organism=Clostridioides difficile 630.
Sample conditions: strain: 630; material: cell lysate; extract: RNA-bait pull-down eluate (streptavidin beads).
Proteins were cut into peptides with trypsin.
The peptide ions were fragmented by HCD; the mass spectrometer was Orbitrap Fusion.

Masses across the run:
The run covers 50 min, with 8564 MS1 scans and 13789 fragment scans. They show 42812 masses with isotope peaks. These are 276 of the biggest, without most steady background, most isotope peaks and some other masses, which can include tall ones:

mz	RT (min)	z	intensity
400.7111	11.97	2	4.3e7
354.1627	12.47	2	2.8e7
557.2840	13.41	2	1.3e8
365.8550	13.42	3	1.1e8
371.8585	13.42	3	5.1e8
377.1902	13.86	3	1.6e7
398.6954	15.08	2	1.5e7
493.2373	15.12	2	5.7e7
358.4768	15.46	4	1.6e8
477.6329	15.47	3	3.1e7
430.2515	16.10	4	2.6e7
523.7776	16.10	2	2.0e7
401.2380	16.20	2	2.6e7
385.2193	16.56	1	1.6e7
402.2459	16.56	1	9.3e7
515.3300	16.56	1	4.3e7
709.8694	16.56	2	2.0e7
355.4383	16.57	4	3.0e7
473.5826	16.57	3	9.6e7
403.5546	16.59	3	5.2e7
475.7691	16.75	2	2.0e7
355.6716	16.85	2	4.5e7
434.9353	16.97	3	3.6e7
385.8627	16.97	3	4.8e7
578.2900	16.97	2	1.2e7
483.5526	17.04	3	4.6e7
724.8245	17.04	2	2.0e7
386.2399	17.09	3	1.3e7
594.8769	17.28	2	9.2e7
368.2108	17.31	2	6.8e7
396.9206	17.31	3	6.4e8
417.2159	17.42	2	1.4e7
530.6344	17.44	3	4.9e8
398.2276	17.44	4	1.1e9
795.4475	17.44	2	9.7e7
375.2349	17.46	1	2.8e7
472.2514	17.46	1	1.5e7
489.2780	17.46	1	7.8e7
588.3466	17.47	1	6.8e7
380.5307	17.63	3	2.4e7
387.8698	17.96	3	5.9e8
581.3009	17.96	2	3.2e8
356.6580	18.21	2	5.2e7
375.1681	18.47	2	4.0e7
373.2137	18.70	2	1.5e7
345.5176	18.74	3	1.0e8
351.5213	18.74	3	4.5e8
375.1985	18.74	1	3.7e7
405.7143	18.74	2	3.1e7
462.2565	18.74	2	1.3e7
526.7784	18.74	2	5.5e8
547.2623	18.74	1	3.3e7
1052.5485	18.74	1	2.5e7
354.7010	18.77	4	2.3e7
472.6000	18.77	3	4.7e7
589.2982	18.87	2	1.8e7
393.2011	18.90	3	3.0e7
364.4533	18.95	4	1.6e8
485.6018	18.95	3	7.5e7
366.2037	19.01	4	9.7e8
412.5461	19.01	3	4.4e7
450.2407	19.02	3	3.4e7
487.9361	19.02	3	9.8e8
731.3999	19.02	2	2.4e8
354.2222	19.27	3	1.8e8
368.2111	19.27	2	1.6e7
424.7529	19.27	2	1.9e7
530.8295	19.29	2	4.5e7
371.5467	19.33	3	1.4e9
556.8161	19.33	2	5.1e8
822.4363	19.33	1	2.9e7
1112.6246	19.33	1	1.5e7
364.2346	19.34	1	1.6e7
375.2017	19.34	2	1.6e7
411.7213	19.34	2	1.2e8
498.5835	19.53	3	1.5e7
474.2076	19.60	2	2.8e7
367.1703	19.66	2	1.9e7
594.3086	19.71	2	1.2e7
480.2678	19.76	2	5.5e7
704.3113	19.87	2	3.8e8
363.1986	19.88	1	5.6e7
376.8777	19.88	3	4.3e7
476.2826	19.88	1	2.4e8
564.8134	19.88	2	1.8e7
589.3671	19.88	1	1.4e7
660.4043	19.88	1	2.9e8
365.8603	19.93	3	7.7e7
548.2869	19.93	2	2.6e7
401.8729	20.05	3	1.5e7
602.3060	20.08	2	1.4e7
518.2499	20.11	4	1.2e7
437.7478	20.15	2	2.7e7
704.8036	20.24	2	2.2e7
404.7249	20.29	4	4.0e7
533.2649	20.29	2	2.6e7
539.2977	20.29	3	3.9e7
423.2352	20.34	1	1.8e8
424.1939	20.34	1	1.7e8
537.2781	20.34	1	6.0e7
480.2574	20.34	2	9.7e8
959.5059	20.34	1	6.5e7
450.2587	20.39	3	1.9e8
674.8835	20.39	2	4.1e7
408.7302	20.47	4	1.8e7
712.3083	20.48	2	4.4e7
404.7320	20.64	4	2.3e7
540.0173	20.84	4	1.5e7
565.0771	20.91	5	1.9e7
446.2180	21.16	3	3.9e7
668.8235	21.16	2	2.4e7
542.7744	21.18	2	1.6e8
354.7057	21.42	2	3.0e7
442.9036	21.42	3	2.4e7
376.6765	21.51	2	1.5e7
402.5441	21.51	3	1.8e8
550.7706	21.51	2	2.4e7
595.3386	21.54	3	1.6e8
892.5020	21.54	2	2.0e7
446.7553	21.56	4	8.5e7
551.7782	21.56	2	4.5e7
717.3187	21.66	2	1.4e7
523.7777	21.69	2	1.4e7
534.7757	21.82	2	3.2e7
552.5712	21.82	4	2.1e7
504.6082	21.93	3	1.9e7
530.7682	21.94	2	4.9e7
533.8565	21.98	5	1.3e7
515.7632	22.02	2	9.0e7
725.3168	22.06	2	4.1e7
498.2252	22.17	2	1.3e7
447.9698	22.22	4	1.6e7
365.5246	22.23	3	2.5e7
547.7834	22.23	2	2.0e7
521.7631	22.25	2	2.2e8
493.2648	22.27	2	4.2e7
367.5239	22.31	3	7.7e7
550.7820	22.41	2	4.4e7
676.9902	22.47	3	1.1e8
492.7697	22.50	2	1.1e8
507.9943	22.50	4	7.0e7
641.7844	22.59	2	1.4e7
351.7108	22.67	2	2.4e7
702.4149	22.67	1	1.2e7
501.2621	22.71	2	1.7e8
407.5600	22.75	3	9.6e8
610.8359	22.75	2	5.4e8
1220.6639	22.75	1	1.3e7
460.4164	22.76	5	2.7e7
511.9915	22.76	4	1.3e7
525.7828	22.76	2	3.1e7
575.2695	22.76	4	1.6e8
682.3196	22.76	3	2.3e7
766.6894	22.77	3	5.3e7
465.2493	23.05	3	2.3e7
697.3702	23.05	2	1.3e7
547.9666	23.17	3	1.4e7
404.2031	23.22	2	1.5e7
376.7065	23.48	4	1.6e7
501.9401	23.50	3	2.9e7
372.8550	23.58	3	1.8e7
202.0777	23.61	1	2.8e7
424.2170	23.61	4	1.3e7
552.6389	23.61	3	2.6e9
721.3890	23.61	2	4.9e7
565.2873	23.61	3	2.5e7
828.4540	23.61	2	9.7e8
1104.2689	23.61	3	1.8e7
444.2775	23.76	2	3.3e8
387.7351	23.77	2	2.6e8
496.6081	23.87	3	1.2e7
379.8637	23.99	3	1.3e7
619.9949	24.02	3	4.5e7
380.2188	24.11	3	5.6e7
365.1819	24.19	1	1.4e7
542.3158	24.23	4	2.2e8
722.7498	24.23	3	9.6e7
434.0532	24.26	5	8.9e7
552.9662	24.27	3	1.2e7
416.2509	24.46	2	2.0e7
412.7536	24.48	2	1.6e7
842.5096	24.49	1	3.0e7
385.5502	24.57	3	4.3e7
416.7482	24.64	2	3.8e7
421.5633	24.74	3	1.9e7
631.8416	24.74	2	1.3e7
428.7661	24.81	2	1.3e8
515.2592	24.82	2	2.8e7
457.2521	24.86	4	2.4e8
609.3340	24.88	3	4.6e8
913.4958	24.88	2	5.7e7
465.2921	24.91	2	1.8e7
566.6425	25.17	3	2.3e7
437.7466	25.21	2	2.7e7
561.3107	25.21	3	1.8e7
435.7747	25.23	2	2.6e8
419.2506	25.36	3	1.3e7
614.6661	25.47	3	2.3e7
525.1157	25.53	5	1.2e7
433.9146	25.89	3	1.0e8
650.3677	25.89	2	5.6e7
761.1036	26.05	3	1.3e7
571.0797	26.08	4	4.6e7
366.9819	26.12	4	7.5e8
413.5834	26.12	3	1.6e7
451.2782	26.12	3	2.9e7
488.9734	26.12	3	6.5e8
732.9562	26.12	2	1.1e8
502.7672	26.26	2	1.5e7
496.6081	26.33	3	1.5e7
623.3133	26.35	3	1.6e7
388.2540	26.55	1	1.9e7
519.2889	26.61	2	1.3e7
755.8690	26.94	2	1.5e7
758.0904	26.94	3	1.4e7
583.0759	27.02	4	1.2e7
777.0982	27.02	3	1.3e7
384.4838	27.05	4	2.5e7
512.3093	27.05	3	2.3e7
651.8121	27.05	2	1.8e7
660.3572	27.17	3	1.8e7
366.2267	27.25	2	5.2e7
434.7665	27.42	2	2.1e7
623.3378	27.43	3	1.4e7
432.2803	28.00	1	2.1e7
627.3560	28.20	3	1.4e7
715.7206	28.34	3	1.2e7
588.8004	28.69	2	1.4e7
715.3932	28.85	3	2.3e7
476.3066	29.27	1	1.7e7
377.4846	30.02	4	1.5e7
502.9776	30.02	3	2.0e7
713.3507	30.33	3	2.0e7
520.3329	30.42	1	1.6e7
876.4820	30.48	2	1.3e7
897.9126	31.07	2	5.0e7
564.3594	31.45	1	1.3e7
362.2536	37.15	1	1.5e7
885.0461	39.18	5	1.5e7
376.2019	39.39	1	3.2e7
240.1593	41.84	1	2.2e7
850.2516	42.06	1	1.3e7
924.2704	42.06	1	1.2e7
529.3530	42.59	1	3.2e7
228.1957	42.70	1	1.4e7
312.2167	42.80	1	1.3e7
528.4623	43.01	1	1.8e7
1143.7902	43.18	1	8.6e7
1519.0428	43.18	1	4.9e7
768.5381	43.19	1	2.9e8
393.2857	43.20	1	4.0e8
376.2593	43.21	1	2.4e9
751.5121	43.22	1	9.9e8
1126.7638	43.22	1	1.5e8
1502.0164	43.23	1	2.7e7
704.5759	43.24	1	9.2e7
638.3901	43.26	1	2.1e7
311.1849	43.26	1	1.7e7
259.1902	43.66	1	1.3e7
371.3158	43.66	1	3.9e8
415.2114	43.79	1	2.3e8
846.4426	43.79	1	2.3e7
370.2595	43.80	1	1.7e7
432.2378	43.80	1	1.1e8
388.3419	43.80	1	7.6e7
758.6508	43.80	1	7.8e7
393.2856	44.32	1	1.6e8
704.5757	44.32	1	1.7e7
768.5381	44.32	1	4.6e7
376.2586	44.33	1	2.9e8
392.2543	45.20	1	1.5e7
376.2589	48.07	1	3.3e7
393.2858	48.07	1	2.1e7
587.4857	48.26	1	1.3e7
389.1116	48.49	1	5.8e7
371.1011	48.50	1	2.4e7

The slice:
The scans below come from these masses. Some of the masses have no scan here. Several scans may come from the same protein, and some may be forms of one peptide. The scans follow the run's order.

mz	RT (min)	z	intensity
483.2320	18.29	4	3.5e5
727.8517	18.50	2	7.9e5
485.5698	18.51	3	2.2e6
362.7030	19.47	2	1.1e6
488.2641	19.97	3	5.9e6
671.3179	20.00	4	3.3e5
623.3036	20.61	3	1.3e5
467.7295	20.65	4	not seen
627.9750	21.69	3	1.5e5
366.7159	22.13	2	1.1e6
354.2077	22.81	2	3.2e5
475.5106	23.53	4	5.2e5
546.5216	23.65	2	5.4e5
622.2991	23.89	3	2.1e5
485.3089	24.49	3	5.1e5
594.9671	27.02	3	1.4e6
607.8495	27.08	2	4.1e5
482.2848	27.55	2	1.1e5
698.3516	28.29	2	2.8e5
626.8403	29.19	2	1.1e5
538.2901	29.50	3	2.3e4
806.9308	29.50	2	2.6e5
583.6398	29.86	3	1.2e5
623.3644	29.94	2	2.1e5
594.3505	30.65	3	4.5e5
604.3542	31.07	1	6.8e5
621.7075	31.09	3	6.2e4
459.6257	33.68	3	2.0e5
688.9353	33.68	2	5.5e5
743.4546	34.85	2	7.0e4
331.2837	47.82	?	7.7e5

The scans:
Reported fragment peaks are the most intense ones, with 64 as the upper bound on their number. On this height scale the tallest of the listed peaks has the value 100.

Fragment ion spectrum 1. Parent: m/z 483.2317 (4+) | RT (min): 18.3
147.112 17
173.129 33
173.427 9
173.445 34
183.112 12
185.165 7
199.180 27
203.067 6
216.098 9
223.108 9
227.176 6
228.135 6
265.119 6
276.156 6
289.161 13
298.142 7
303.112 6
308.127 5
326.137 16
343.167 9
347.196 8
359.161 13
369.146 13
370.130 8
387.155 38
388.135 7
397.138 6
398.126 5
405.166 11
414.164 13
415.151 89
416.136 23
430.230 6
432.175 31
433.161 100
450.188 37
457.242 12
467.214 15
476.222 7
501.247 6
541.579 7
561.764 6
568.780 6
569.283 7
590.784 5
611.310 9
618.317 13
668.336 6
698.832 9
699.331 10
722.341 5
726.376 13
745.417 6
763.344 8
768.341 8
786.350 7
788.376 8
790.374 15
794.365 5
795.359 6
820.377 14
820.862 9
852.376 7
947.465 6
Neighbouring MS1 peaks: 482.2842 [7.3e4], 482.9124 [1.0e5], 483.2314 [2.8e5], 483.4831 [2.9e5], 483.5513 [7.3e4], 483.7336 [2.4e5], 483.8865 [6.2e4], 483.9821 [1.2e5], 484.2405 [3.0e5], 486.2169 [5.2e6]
Fragment matches: 147.11 -> y1 +K; 276.16 -> y2 +E; 347.20 -> y3 +A; 795.36 -> y12^2; 852.38 -> y13^2 +N; 227.18 -> b2 +IL; 430.23 -> y4-CH4SO; 476.22 -> y4-H2O; 786.35 -> y12-H2O^2; 820.38 -> y13-CH4SO^2; 199.18 -> a2
Best match: ILNEM[+15.9949]RDQYEKM[+15.9949]AEK, unlikely

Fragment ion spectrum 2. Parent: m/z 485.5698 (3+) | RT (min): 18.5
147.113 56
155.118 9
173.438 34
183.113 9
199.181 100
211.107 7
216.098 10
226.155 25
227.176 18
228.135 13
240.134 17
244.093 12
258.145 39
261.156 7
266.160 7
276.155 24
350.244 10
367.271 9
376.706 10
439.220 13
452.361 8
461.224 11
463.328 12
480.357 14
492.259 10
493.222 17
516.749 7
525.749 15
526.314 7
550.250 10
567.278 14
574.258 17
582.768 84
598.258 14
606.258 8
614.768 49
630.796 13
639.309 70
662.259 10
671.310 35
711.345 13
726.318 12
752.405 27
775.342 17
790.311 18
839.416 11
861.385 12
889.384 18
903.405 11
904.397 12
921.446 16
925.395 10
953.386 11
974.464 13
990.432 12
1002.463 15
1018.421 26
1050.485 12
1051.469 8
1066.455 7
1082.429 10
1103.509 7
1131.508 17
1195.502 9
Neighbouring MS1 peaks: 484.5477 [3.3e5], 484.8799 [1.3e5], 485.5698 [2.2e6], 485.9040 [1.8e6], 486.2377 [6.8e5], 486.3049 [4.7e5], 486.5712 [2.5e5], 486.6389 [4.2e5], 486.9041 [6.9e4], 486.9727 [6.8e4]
Fragment matches: 147.11 -> y1 +K; 276.16 -> y2 +E; 439.22 -> y3 +Y; 567.28 -> y4 +Q; 493.22 -> y7^2 +M[+15.9949]RD; 614.77 -> y9^2 +NE; 671.31 -> y10^2 +L; 227.18 -> b2 +IL; 258.15 -> y2-H2O; 211.11 -> y3-H2O^2; 550.25 -> y4-NH3; 921.45 -> y7-CH4SO; 461.22 -> y7-CH4SO^2; 1050.49 -> y8-CH4SO; 582.77 -> y9-CH4SO^2; 606.26 -> y9-NH3^2; 639.31 -> y10-CH4SO^2; 199.18 -> a2
Best match: ILNEM[+15.9949]RDQYEK, confident

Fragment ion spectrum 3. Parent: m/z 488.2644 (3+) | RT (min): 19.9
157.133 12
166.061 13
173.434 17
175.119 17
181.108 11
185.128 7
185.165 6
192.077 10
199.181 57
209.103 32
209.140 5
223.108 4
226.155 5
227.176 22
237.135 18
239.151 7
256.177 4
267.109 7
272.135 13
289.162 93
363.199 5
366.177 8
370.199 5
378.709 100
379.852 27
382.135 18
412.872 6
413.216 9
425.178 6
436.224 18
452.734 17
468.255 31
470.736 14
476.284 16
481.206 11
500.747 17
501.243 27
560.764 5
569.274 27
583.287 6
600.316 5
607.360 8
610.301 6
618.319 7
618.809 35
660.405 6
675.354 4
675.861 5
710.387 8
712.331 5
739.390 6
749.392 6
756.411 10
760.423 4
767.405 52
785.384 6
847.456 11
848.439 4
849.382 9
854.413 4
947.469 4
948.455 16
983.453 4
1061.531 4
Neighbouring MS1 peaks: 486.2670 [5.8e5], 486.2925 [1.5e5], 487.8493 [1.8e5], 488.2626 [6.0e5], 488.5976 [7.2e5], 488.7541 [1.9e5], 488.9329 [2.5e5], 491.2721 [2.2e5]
Fragment matches: 175.12 -> y1 +R; 289.16 -> y2 +N; 756.41 -> b8; 272.14 -> y2-NH3; 739.39 -> b8-NH3
Best match: ATVSGQIVFDRNR, unlikely

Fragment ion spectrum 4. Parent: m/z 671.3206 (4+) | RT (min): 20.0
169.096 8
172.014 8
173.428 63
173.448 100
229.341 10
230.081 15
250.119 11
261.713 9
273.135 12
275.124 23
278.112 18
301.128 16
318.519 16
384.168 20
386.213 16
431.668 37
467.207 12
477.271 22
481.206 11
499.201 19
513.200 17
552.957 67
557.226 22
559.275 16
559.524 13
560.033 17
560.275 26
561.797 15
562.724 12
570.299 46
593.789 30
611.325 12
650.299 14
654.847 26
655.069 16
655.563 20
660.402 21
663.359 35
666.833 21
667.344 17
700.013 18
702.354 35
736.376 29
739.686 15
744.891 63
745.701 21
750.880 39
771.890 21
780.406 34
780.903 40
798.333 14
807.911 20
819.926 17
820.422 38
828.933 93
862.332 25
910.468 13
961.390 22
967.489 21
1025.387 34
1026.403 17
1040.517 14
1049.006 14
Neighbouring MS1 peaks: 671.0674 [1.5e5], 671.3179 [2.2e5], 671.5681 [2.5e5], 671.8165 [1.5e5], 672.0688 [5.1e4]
Fragment matches: no ion series assigned
Best match: not identified

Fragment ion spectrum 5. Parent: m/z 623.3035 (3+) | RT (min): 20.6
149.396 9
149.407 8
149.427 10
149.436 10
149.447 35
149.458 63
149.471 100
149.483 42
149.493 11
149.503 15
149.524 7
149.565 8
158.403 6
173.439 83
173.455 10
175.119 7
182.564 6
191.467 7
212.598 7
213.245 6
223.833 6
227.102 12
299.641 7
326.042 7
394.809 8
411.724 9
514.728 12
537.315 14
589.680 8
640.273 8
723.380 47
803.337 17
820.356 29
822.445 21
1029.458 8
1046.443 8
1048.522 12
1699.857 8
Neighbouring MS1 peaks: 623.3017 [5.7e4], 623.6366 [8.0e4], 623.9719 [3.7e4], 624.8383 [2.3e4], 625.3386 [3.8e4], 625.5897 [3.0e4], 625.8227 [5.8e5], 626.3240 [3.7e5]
Fragment matches: 175.12 -> y1 +R; 537.32 -> y4 +AYK; 723.38 -> y6 +GE; 822.45 -> y7 +V; 411.72 -> y7^2; 1048.52 -> y9 +PE; 820.36 -> b7; 1046.44 -> b9 +PE; 640.27 -> b6-NH3; 803.34 -> b7-NH3; 514.73 -> b9-H2O^2
Best match: QADREGYPEVGEAYKR, probable

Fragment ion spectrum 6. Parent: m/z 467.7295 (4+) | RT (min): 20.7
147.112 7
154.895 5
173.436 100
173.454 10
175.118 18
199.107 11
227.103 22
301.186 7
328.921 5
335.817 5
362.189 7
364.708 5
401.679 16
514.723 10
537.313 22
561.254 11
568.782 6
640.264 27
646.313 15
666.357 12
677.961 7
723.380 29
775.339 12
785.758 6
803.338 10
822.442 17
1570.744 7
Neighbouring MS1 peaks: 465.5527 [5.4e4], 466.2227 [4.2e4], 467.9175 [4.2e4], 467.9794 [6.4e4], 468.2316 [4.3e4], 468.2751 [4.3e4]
Same neutral mass as scan 5, at another charge and at about the same time. The peaks in common include scan 5's y1, y4, y6 and y7.
Fragment matches: 175.12 -> y1 +R; 537.31 -> y4 +AYK; 666.36 -> y5 +E; 723.38 -> y6 +G; 362.19 -> y6^2; 822.44 -> y7 +V; 640.26 -> b6-NH3; 803.34 -> b7-NH3; 401.68 -> b7-H2O^2; 514.72 -> b9-H2O^2; 199.11 -> PE-CO internal; 227.10 -> PE internal
Best match: QADREGYPEVGEAYKR, probable

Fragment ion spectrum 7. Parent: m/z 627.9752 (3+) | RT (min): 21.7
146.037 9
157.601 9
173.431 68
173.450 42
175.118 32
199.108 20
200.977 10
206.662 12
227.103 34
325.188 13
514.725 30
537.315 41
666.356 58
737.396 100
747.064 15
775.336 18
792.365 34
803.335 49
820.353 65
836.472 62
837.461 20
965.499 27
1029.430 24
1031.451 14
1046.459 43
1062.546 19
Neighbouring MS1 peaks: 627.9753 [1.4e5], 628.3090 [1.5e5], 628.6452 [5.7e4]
Fragment matches: 175.12 -> y1 +R; 537.32 -> y4 +AYK; 666.36 -> y5 +E; 737.40 -> y6 +A; 836.47 -> y7 +V; 965.50 -> y8 +E; 1062.55 -> y9 +P; 820.35 -> b7; 1046.46 -> b9 +PE; 803.34 -> b7-NH3; 1029.43 -> b9-NH3; 514.73 -> b9-H2O^2; 792.37 -> a7; 199.11 -> PE-CO internal; 227.10 -> PE internal
Best match: QADREGYPEVAEAYKR, probable

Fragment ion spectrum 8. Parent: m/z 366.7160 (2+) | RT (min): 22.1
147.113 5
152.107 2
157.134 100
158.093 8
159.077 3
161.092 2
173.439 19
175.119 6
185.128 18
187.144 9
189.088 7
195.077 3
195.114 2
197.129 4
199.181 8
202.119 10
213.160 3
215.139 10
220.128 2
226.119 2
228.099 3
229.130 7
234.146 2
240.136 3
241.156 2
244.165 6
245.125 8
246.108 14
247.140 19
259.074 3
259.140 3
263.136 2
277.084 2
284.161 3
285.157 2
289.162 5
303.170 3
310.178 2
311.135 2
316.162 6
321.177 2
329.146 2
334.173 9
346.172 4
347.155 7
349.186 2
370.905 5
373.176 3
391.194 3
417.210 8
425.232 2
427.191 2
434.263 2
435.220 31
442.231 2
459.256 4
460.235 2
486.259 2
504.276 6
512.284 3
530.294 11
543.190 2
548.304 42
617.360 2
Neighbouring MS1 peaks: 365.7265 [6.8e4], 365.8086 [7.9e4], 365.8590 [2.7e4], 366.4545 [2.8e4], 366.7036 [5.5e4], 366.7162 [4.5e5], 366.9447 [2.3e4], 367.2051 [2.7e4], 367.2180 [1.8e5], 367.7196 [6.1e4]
Fragment matches: 147.11 -> y1 +K; 234.15 -> y2 +S; 321.18 -> y3 +S; 435.22 -> y4 +N; 548.30 -> y5 +I; 185.13 -> b2 +AI; 303.17 -> y3-H2O; 417.21 -> y4-H2O; 530.29 -> y5-H2O; 157.13 -> a2
Best match: AIINSSK, likely

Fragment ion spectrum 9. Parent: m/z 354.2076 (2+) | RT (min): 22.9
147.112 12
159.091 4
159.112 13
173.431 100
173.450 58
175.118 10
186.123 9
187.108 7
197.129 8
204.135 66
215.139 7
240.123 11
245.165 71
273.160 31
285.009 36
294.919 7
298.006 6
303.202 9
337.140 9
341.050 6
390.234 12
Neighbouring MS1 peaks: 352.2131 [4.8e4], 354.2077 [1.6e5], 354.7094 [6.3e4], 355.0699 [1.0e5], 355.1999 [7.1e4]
Fragment matches: no ion series assigned
Best match: not identified

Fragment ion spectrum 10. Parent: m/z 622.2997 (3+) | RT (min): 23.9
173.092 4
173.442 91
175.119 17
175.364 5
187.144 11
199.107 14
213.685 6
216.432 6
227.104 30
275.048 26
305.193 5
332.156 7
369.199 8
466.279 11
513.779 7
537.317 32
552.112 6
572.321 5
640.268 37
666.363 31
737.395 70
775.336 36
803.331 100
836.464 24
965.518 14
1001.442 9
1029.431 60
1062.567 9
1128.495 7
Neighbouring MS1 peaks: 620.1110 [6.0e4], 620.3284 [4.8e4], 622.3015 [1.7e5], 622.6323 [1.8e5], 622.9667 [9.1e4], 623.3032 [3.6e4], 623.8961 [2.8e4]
Against scan 7, this peptide measures about 17.03 Da lighter. Shared peaks include that scan's y1, y4, y5, y6, y7, y8 and y9. Moved by the same mass: that scan's b7 to 803.33, b9 to 1029.43.
Fragment matches: 175.12 -> y1 +R; 466.28 -> y3 +YK; 537.32 -> y4 +A; 666.36 -> y5 +E; 737.40 -> y6 +A; 369.20 -> y6^2; 836.46 -> y7 +V; 965.52 -> y8 +E; 1062.57 -> y9 +P; 640.27 -> b6; 803.33 -> b7 +Y; 1029.43 -> b9 +PE; 1128.50 -> b10 +V; 775.34 -> a7; 199.11 -> PE-CO internal; 227.10 -> PE internal
Best match: [-17.0265]-QADREGYPEVAEAYKR, confident

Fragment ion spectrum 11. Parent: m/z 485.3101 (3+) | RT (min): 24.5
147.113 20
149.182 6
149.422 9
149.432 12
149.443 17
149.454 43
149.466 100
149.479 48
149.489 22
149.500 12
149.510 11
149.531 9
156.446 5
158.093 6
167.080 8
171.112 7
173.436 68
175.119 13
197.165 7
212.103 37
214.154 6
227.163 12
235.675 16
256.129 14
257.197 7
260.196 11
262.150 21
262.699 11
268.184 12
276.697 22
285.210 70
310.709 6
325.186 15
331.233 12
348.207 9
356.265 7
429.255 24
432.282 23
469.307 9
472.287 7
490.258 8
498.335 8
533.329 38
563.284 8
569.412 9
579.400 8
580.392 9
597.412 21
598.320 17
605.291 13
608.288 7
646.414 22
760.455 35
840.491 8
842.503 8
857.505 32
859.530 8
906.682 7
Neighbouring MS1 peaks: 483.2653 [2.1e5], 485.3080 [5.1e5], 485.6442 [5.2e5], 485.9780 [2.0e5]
Fragment matches: 147.11 -> y1 +K; 260.20 -> y2 +I; 331.23 -> y3 +A; 432.28 -> y4 +T; 533.33 -> y5 +T; 646.41 -> y6 +L; 760.46 -> y7 +N; 857.51 -> y8 +P; 429.26 -> y8^2; 257.20 -> b2 +KK; 498.34 -> b4 +QL; 597.41 -> b5 +V; 840.49 -> y8-NH3; 579.40 -> b5-H2O; 569.41 -> a5; 325.19 -> PNL internal; 598.32 -> PNLTTA internal
Best match: KKQLVPNLTTAIK, confident

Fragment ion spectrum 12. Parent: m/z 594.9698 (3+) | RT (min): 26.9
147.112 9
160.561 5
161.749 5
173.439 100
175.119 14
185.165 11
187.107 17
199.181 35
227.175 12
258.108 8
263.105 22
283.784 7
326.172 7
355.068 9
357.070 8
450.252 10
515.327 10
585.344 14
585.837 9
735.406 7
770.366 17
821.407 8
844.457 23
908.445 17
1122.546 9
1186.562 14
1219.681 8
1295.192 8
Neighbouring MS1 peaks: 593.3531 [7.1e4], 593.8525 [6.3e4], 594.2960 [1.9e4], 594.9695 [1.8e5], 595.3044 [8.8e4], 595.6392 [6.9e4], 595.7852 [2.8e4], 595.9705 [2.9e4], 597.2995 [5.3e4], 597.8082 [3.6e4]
Fragment matches: 175.12 -> y1 +R; 450.25 -> y3 +M[+15.9949]K; 821.41 -> y6 +EEI; 908.45 -> y7 +S; 1186.56 -> y9 +DY; 227.18 -> b2 +IL; 844.46 -> y7-CH4SO; 1122.55 -> y9-CH4SO; 770.37 -> y12-NH3^2; 199.18 -> a2
Best match: ILQELDYSEEIM[+15.9949]KR, probable

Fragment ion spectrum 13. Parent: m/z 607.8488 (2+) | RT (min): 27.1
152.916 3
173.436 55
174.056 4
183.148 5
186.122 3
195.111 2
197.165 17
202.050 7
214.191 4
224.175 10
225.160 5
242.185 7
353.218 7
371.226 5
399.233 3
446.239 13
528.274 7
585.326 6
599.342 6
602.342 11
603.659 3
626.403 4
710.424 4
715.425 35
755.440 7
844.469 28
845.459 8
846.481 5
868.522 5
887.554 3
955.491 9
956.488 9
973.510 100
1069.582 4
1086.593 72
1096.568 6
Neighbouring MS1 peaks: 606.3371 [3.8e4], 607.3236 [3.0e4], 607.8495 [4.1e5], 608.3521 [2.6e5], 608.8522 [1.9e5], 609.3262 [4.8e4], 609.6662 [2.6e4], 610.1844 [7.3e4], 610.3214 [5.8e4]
Fragment matches: 844.47 -> y7; 973.51 -> y8 +E; 1086.59 -> y9 +L; 242.19 -> b2 +KL; 371.23 -> b3 +E; 955.49 -> b8; 956.49 -> y8-NH3; 1069.58 -> y9-NH3; 224.18 -> b2-H2O; 225.16 -> b2-NH3; 353.22 -> b3-H2O; 214.19 -> a2; 599.34 -> p-NH3^2
Best match: KLENNNKNIK, possible

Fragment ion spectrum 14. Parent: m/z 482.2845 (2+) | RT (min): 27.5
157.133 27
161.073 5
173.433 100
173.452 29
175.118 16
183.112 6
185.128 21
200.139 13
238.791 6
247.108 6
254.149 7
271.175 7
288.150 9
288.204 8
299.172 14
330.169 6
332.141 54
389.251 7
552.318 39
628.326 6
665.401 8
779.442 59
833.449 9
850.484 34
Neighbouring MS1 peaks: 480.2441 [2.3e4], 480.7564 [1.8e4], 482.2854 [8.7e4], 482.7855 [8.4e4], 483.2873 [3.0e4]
Fragment matches: 175.12 -> y1 +R; 288.20 -> y2 +L; 389.25 -> y3 +T; 552.32 -> y4 +Y; 665.40 -> y5 +I; 779.44 -> y6 +N; 850.48 -> y7 +A; 185.13 -> b2 +IA; 299.17 -> b3 +N; 833.45 -> y7-NH3; 157.13 -> a2; 271.18 -> a3
Best match: IANIYTLR, confident

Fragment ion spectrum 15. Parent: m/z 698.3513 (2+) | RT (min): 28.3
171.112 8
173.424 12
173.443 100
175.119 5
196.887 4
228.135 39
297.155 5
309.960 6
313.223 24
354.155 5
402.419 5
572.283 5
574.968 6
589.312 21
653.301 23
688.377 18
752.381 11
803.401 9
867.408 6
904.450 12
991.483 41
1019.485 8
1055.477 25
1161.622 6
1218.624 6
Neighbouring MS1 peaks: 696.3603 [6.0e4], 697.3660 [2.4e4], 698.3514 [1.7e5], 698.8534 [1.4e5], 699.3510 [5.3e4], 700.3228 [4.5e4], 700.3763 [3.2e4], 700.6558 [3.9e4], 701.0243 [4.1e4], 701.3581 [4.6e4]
Fragment matches: 175.12 -> y1 +R; 653.30 -> y5; 752.38 -> y6 +V; 867.41 -> y7 +D; 1055.48 -> y9 +ST; 171.11 -> b2 +LG; 228.14 -> b3 +G; 589.31 -> y5-CH4SO; 688.38 -> y6-CH4SO; 803.40 -> y7-CH4SO; 904.45 -> y8-CH4SO; 991.48 -> y9-CH4SO
Best match: LGGISTDVPM[+15.9949]SFR, confident

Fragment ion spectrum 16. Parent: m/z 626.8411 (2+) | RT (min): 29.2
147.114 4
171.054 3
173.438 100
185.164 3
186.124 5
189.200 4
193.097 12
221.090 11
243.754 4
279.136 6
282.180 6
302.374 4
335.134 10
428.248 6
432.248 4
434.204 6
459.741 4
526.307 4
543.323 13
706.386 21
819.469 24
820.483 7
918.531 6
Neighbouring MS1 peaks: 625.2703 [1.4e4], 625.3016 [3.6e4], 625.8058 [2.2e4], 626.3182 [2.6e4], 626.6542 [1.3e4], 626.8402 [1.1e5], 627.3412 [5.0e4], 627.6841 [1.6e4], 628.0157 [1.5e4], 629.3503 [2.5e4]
Fragment matches: 543.32 -> y5; 706.39 -> y6 +Y; 819.47 -> y7 +I; 918.53 -> y8 +V; 221.09 -> b2 +GY; 335.13 -> b3 +N; 434.20 -> b4 +V; 193.10 -> a2; 282.18 -> PIA internal
Best match: GYNVIYPIASR, confident

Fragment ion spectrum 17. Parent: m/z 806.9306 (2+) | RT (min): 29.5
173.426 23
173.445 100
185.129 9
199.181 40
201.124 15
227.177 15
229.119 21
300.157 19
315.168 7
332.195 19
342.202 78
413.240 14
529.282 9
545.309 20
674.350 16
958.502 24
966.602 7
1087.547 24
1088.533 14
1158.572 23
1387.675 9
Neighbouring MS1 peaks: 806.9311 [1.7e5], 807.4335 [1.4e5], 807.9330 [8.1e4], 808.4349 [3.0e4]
Fragment matches: 332.20 -> y3 +NAK; 545.31 -> y5 +NV; 674.35 -> y6 +E; 958.50 -> y9 +GNL; 1087.55 -> y10 +E; 1158.57 -> y11 +A; 227.18 -> b2 +IL; 342.20 -> b3 +D; 201.12 -> y2-NH3; 315.17 -> y3-NH3; 199.18 -> a2; 185.13 -> LA internal; 229.12 -> LD internal; 300.16 -> DLA internal; 413.24 -> LDLA internal
Best match: ILDLAEGNLENVNAK, confident

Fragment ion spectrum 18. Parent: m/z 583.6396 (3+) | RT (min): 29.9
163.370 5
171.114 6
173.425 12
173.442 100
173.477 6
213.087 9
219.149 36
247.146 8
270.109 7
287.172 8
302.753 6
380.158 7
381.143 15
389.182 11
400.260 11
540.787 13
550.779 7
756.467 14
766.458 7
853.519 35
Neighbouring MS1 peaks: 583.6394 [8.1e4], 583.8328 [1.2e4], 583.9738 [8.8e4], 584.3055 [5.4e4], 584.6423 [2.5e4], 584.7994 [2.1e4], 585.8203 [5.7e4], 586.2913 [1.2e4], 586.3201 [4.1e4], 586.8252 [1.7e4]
Fragment matches: no ion series assigned
Best match: not identified

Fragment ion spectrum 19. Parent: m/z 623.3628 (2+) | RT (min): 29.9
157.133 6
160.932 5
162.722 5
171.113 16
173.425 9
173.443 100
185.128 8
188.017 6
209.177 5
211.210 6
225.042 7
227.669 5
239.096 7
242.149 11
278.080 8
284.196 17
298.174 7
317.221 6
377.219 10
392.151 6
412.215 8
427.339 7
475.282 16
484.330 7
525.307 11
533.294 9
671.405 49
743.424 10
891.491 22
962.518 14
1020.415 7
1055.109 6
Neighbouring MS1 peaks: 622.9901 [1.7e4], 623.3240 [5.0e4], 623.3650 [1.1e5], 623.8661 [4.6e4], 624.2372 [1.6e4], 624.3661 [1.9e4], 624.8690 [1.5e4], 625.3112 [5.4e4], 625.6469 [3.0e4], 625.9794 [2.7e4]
Fragment matches: 475.28 -> y4; 671.41 -> y6 +PV; 891.49 -> y8 +GY; 962.52 -> y9 +A; 171.11 -> b2 +GI; 284.20 -> b3 +L; 242.15 -> LAG internal; 298.17 -> PVT internal; 412.22 -> PVTN internal
Best match: GILAGYPVTNIK, probable

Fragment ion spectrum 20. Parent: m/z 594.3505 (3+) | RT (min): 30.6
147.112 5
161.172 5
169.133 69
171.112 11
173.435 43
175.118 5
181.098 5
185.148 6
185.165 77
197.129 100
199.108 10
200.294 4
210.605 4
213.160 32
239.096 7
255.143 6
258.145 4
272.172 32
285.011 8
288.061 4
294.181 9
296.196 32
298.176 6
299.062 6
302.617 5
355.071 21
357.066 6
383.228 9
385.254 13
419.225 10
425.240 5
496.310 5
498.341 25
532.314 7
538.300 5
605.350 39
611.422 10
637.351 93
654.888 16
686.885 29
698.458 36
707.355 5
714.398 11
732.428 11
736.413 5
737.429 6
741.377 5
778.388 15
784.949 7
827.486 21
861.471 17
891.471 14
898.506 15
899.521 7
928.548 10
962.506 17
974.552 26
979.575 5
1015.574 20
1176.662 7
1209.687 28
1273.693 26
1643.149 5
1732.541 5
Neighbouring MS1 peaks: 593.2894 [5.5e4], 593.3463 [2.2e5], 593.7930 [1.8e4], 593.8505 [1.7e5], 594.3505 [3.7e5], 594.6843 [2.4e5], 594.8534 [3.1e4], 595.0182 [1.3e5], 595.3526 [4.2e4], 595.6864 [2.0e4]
Fragment matches: 147.11 -> y1 +K; 707.36 -> y5; 778.39 -> y6 +A; 891.47 -> y7 +L; 962.51 -> y8 +A; 538.30 -> y9^2 +I; 1273.69 -> y11 +PT; 637.35 -> y11^2; 686.89 -> y12^2 +V; 736.41 -> y13^2 +V; 784.95 -> y14^2 +P; 213.16 -> b2 +VI; 258.15 -> y2-H2O; 898.51 -> y8-CH4SO; 1209.69 -> y11-CH4SO; 605.35 -> y11-CH4SO^2; 654.89 -> y12-CH4SO^2; 185.17 -> a2; 296.20 -> PVV internal; 298.18 -> VPT internal; 383.23 -> PTIA internal; 496.31 -> PTIAL internal
Best match: VIPVVPTIALAQRM[+15.9949]EK, confident
Another precursor seems to contribute: IVIESLIGSQK [z=2] - 419.23 -> y4; 732.43 -> y7; 861.47 -> y8; 974.55 -> y9

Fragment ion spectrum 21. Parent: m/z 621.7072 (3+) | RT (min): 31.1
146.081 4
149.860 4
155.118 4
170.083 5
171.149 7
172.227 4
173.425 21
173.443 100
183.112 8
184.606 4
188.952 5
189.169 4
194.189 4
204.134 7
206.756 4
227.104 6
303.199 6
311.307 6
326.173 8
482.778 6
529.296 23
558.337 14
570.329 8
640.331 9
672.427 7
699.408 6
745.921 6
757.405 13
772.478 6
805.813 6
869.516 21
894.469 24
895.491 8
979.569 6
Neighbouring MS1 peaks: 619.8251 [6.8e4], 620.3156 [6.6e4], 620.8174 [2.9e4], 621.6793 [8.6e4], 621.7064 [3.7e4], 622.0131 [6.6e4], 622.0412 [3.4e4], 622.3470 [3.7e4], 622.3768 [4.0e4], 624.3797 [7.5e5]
Fragment matches: 558.34 -> y5; 772.48 -> y7 +TI; 869.52 -> y8 +P; 699.41 -> b7
Best match: EAGTKVIPVVPTIALAQR, possible

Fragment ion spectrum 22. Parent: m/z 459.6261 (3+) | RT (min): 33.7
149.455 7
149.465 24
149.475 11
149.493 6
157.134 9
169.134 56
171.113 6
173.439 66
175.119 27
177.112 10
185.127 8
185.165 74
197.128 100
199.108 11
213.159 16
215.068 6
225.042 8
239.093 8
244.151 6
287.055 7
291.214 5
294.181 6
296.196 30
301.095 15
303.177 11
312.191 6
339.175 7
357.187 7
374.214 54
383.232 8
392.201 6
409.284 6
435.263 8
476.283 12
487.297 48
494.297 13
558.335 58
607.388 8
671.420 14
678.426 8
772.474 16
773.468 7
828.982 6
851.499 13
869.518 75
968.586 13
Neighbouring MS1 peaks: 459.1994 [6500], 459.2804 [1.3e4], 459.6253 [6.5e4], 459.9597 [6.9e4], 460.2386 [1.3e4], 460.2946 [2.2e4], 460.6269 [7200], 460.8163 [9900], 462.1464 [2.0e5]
Compared with scan 20, this peptide measures about 404.17 Da lighter. Shared peaks include that scan's b2. Shifted by that mass: scan 20's y5 to 303.18 (y2 here), y6 to 374.21 (y3 here), y7 to 487.30 (y4 here), y8 to 558.34 (y5 here), y11 to 869.52 (y8 here).
Fragment matches: 175.12 -> y1 +R; 303.18 -> y2 +Q; 374.21 -> y3 +A; 487.30 -> y4 +L; 244.15 -> y4^2; 558.34 -> y5 +A; 671.42 -> y6 +I; 772.47 -> y7 +T; 869.52 -> y8 +P; 435.26 -> y8^2; 968.59 -> y9 +V; 213.16 -> b2 +VI; 409.28 -> b4 +PV; 357.19 -> y3-NH3; 851.50 -> y8-H2O; 476.28 -> y9-NH3^2; 185.17 -> a2; 157.13 -> IA-CO internal; 169.13 -> PV-CO internal; 171.11 -> PT-CO internal; 185.13 -> IA internal; 197.13 -> PV internal; 199.11 -> PT internal; 294.18 -> PTI-H2O internal; 296.20 -> PVV internal; 312.19 -> PTI internal; 494.30 -> PVVPT internal
Best match: VIPVVPTIALAQR, confident

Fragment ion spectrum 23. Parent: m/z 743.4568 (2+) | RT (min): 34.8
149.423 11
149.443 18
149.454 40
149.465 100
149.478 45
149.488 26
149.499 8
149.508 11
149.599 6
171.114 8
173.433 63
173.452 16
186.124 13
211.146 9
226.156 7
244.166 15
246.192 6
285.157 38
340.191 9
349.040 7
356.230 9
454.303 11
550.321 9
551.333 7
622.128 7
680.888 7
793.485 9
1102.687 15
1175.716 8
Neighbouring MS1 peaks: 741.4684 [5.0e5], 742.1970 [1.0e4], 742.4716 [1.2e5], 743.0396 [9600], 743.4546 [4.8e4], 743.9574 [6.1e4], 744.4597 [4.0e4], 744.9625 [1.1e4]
Fragment matches: 244.17 -> y2 +PK; 454.30 -> y4 +PI; 793.49 -> y7 +PEI; 1102.69 -> y10 +PLV; 171.11 -> b2 +VA; 285.16 -> b3 +N; 226.16 -> y2-H2O
Best match: VANVPLVPEIPIPK, probable

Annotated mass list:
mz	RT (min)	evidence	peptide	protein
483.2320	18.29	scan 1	ILNEM[+15.9949]RDQYEKM[+15.9949]AEK (only a guess)	KRT14 of Homo sapiens (or a close relative), a contaminant, if the peptide is right
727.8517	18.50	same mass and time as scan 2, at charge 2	ILNEM[+15.9949]RDQYEK	KRT14 of Homo sapiens (or a close relative), a contaminant
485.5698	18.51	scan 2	ILNEM[+15.9949]RDQYEK	KRT14 of Homo sapiens (or a close relative), a contaminant
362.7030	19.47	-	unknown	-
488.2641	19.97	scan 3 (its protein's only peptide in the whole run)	ATVSGQIVFDRNR (only a guess)	Cell surface protein (A0AB74QYS3), if the peptide is right (rests on one peptide)
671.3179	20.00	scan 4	unknown	-
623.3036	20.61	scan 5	QADREGYPEVGEAYKR	a variant or close relative of Rubrerythrin (Q18C45)
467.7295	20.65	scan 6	QADREGYPEVGEAYKR	a variant or close relative of Rubrerythrin (Q18C45)
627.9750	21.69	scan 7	QADREGYPEVAEAYKR	Rubrerythrin (Q18C45)
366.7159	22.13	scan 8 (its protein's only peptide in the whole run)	AIINSSK (uncertain)	Transcriptional regulator, DeoR family (Q185Q0), if the peptide is right (rests on one peptide)
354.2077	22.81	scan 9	unknown	-
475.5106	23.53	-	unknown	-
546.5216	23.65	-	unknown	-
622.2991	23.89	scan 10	[-17.0265]-QADREGYPEVAEAYKR	Rubrerythrin (Q18C45)
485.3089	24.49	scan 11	KKQLVPNLTTAIK	ppaC
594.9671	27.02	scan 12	ILQELDYSEEIM[+15.9949]KR	CD630_24110
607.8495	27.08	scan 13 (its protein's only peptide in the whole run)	KLENNNKNIK (uncertain)	Putative ParB protein (A0A069AD79), if the peptide is right (rests on one peptide)
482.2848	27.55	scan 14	IANIYTLR	fusA1
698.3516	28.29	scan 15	LGGISTDVPM[+15.9949]SFR	ppaC
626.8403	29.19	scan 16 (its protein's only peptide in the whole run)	GYNVIYPIASR	CoA enzyme activase (Q186X9) (rests on one peptide)
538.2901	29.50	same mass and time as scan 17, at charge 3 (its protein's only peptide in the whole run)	ILDLAEGNLENVNAK	Glucokinase, ROK family (Q182E6) (rests on one peptide)
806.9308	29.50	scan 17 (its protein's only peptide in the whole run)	ILDLAEGNLENVNAK	Glucokinase, ROK family (Q182E6) (rests on one peptide)
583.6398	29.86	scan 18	unknown	-
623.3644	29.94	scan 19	GILAGYPVTNIK	fusA1
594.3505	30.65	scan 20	VIPVVPTIALAQRM[+15.9949]EK	fabK
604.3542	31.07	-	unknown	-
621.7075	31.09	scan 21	EAGTKVIPVVPTIALAQR (uncertain)	fabK, if the peptide is right
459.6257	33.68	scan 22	VIPVVPTIALAQR	fabK
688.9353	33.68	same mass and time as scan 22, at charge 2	VIPVVPTIALAQR	fabK
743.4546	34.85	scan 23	VANVPLVPEIPIPK	CD630_24110
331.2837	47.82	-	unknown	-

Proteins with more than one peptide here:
- Scans 5, 6, 7 and 10: 2 peptides of Rubrerythrin (CD630_15240, Q18C45) or of its close relatives.
- Scans 11 and 15: 2 peptides of inorganic diphosphatase (ppaC, Q18D73). These scans cover residues 327-339 and 517-529 of its 532 residues.
- Scans 12 and 23: 2 peptides of Putative pyruvate, phosphate dikinase regulatory protein (CD630_24110, Q181Z6). These scans cover residues 172-185 and 230-243 of its 280 residues.
- Scans 14 and 19: 2 peptides of Elongation factor G (EF-G) (fusA1, Q18CA6). These scans cover residues 302-309 and 500-511 of its 642 residues.
- Scans 20 and 22: 2 peptides of Probable nitronate monooxygenase (fabK, Q18B39). These scans cover residues 112-127 of its 309 residues. Scan 21 may belong here too.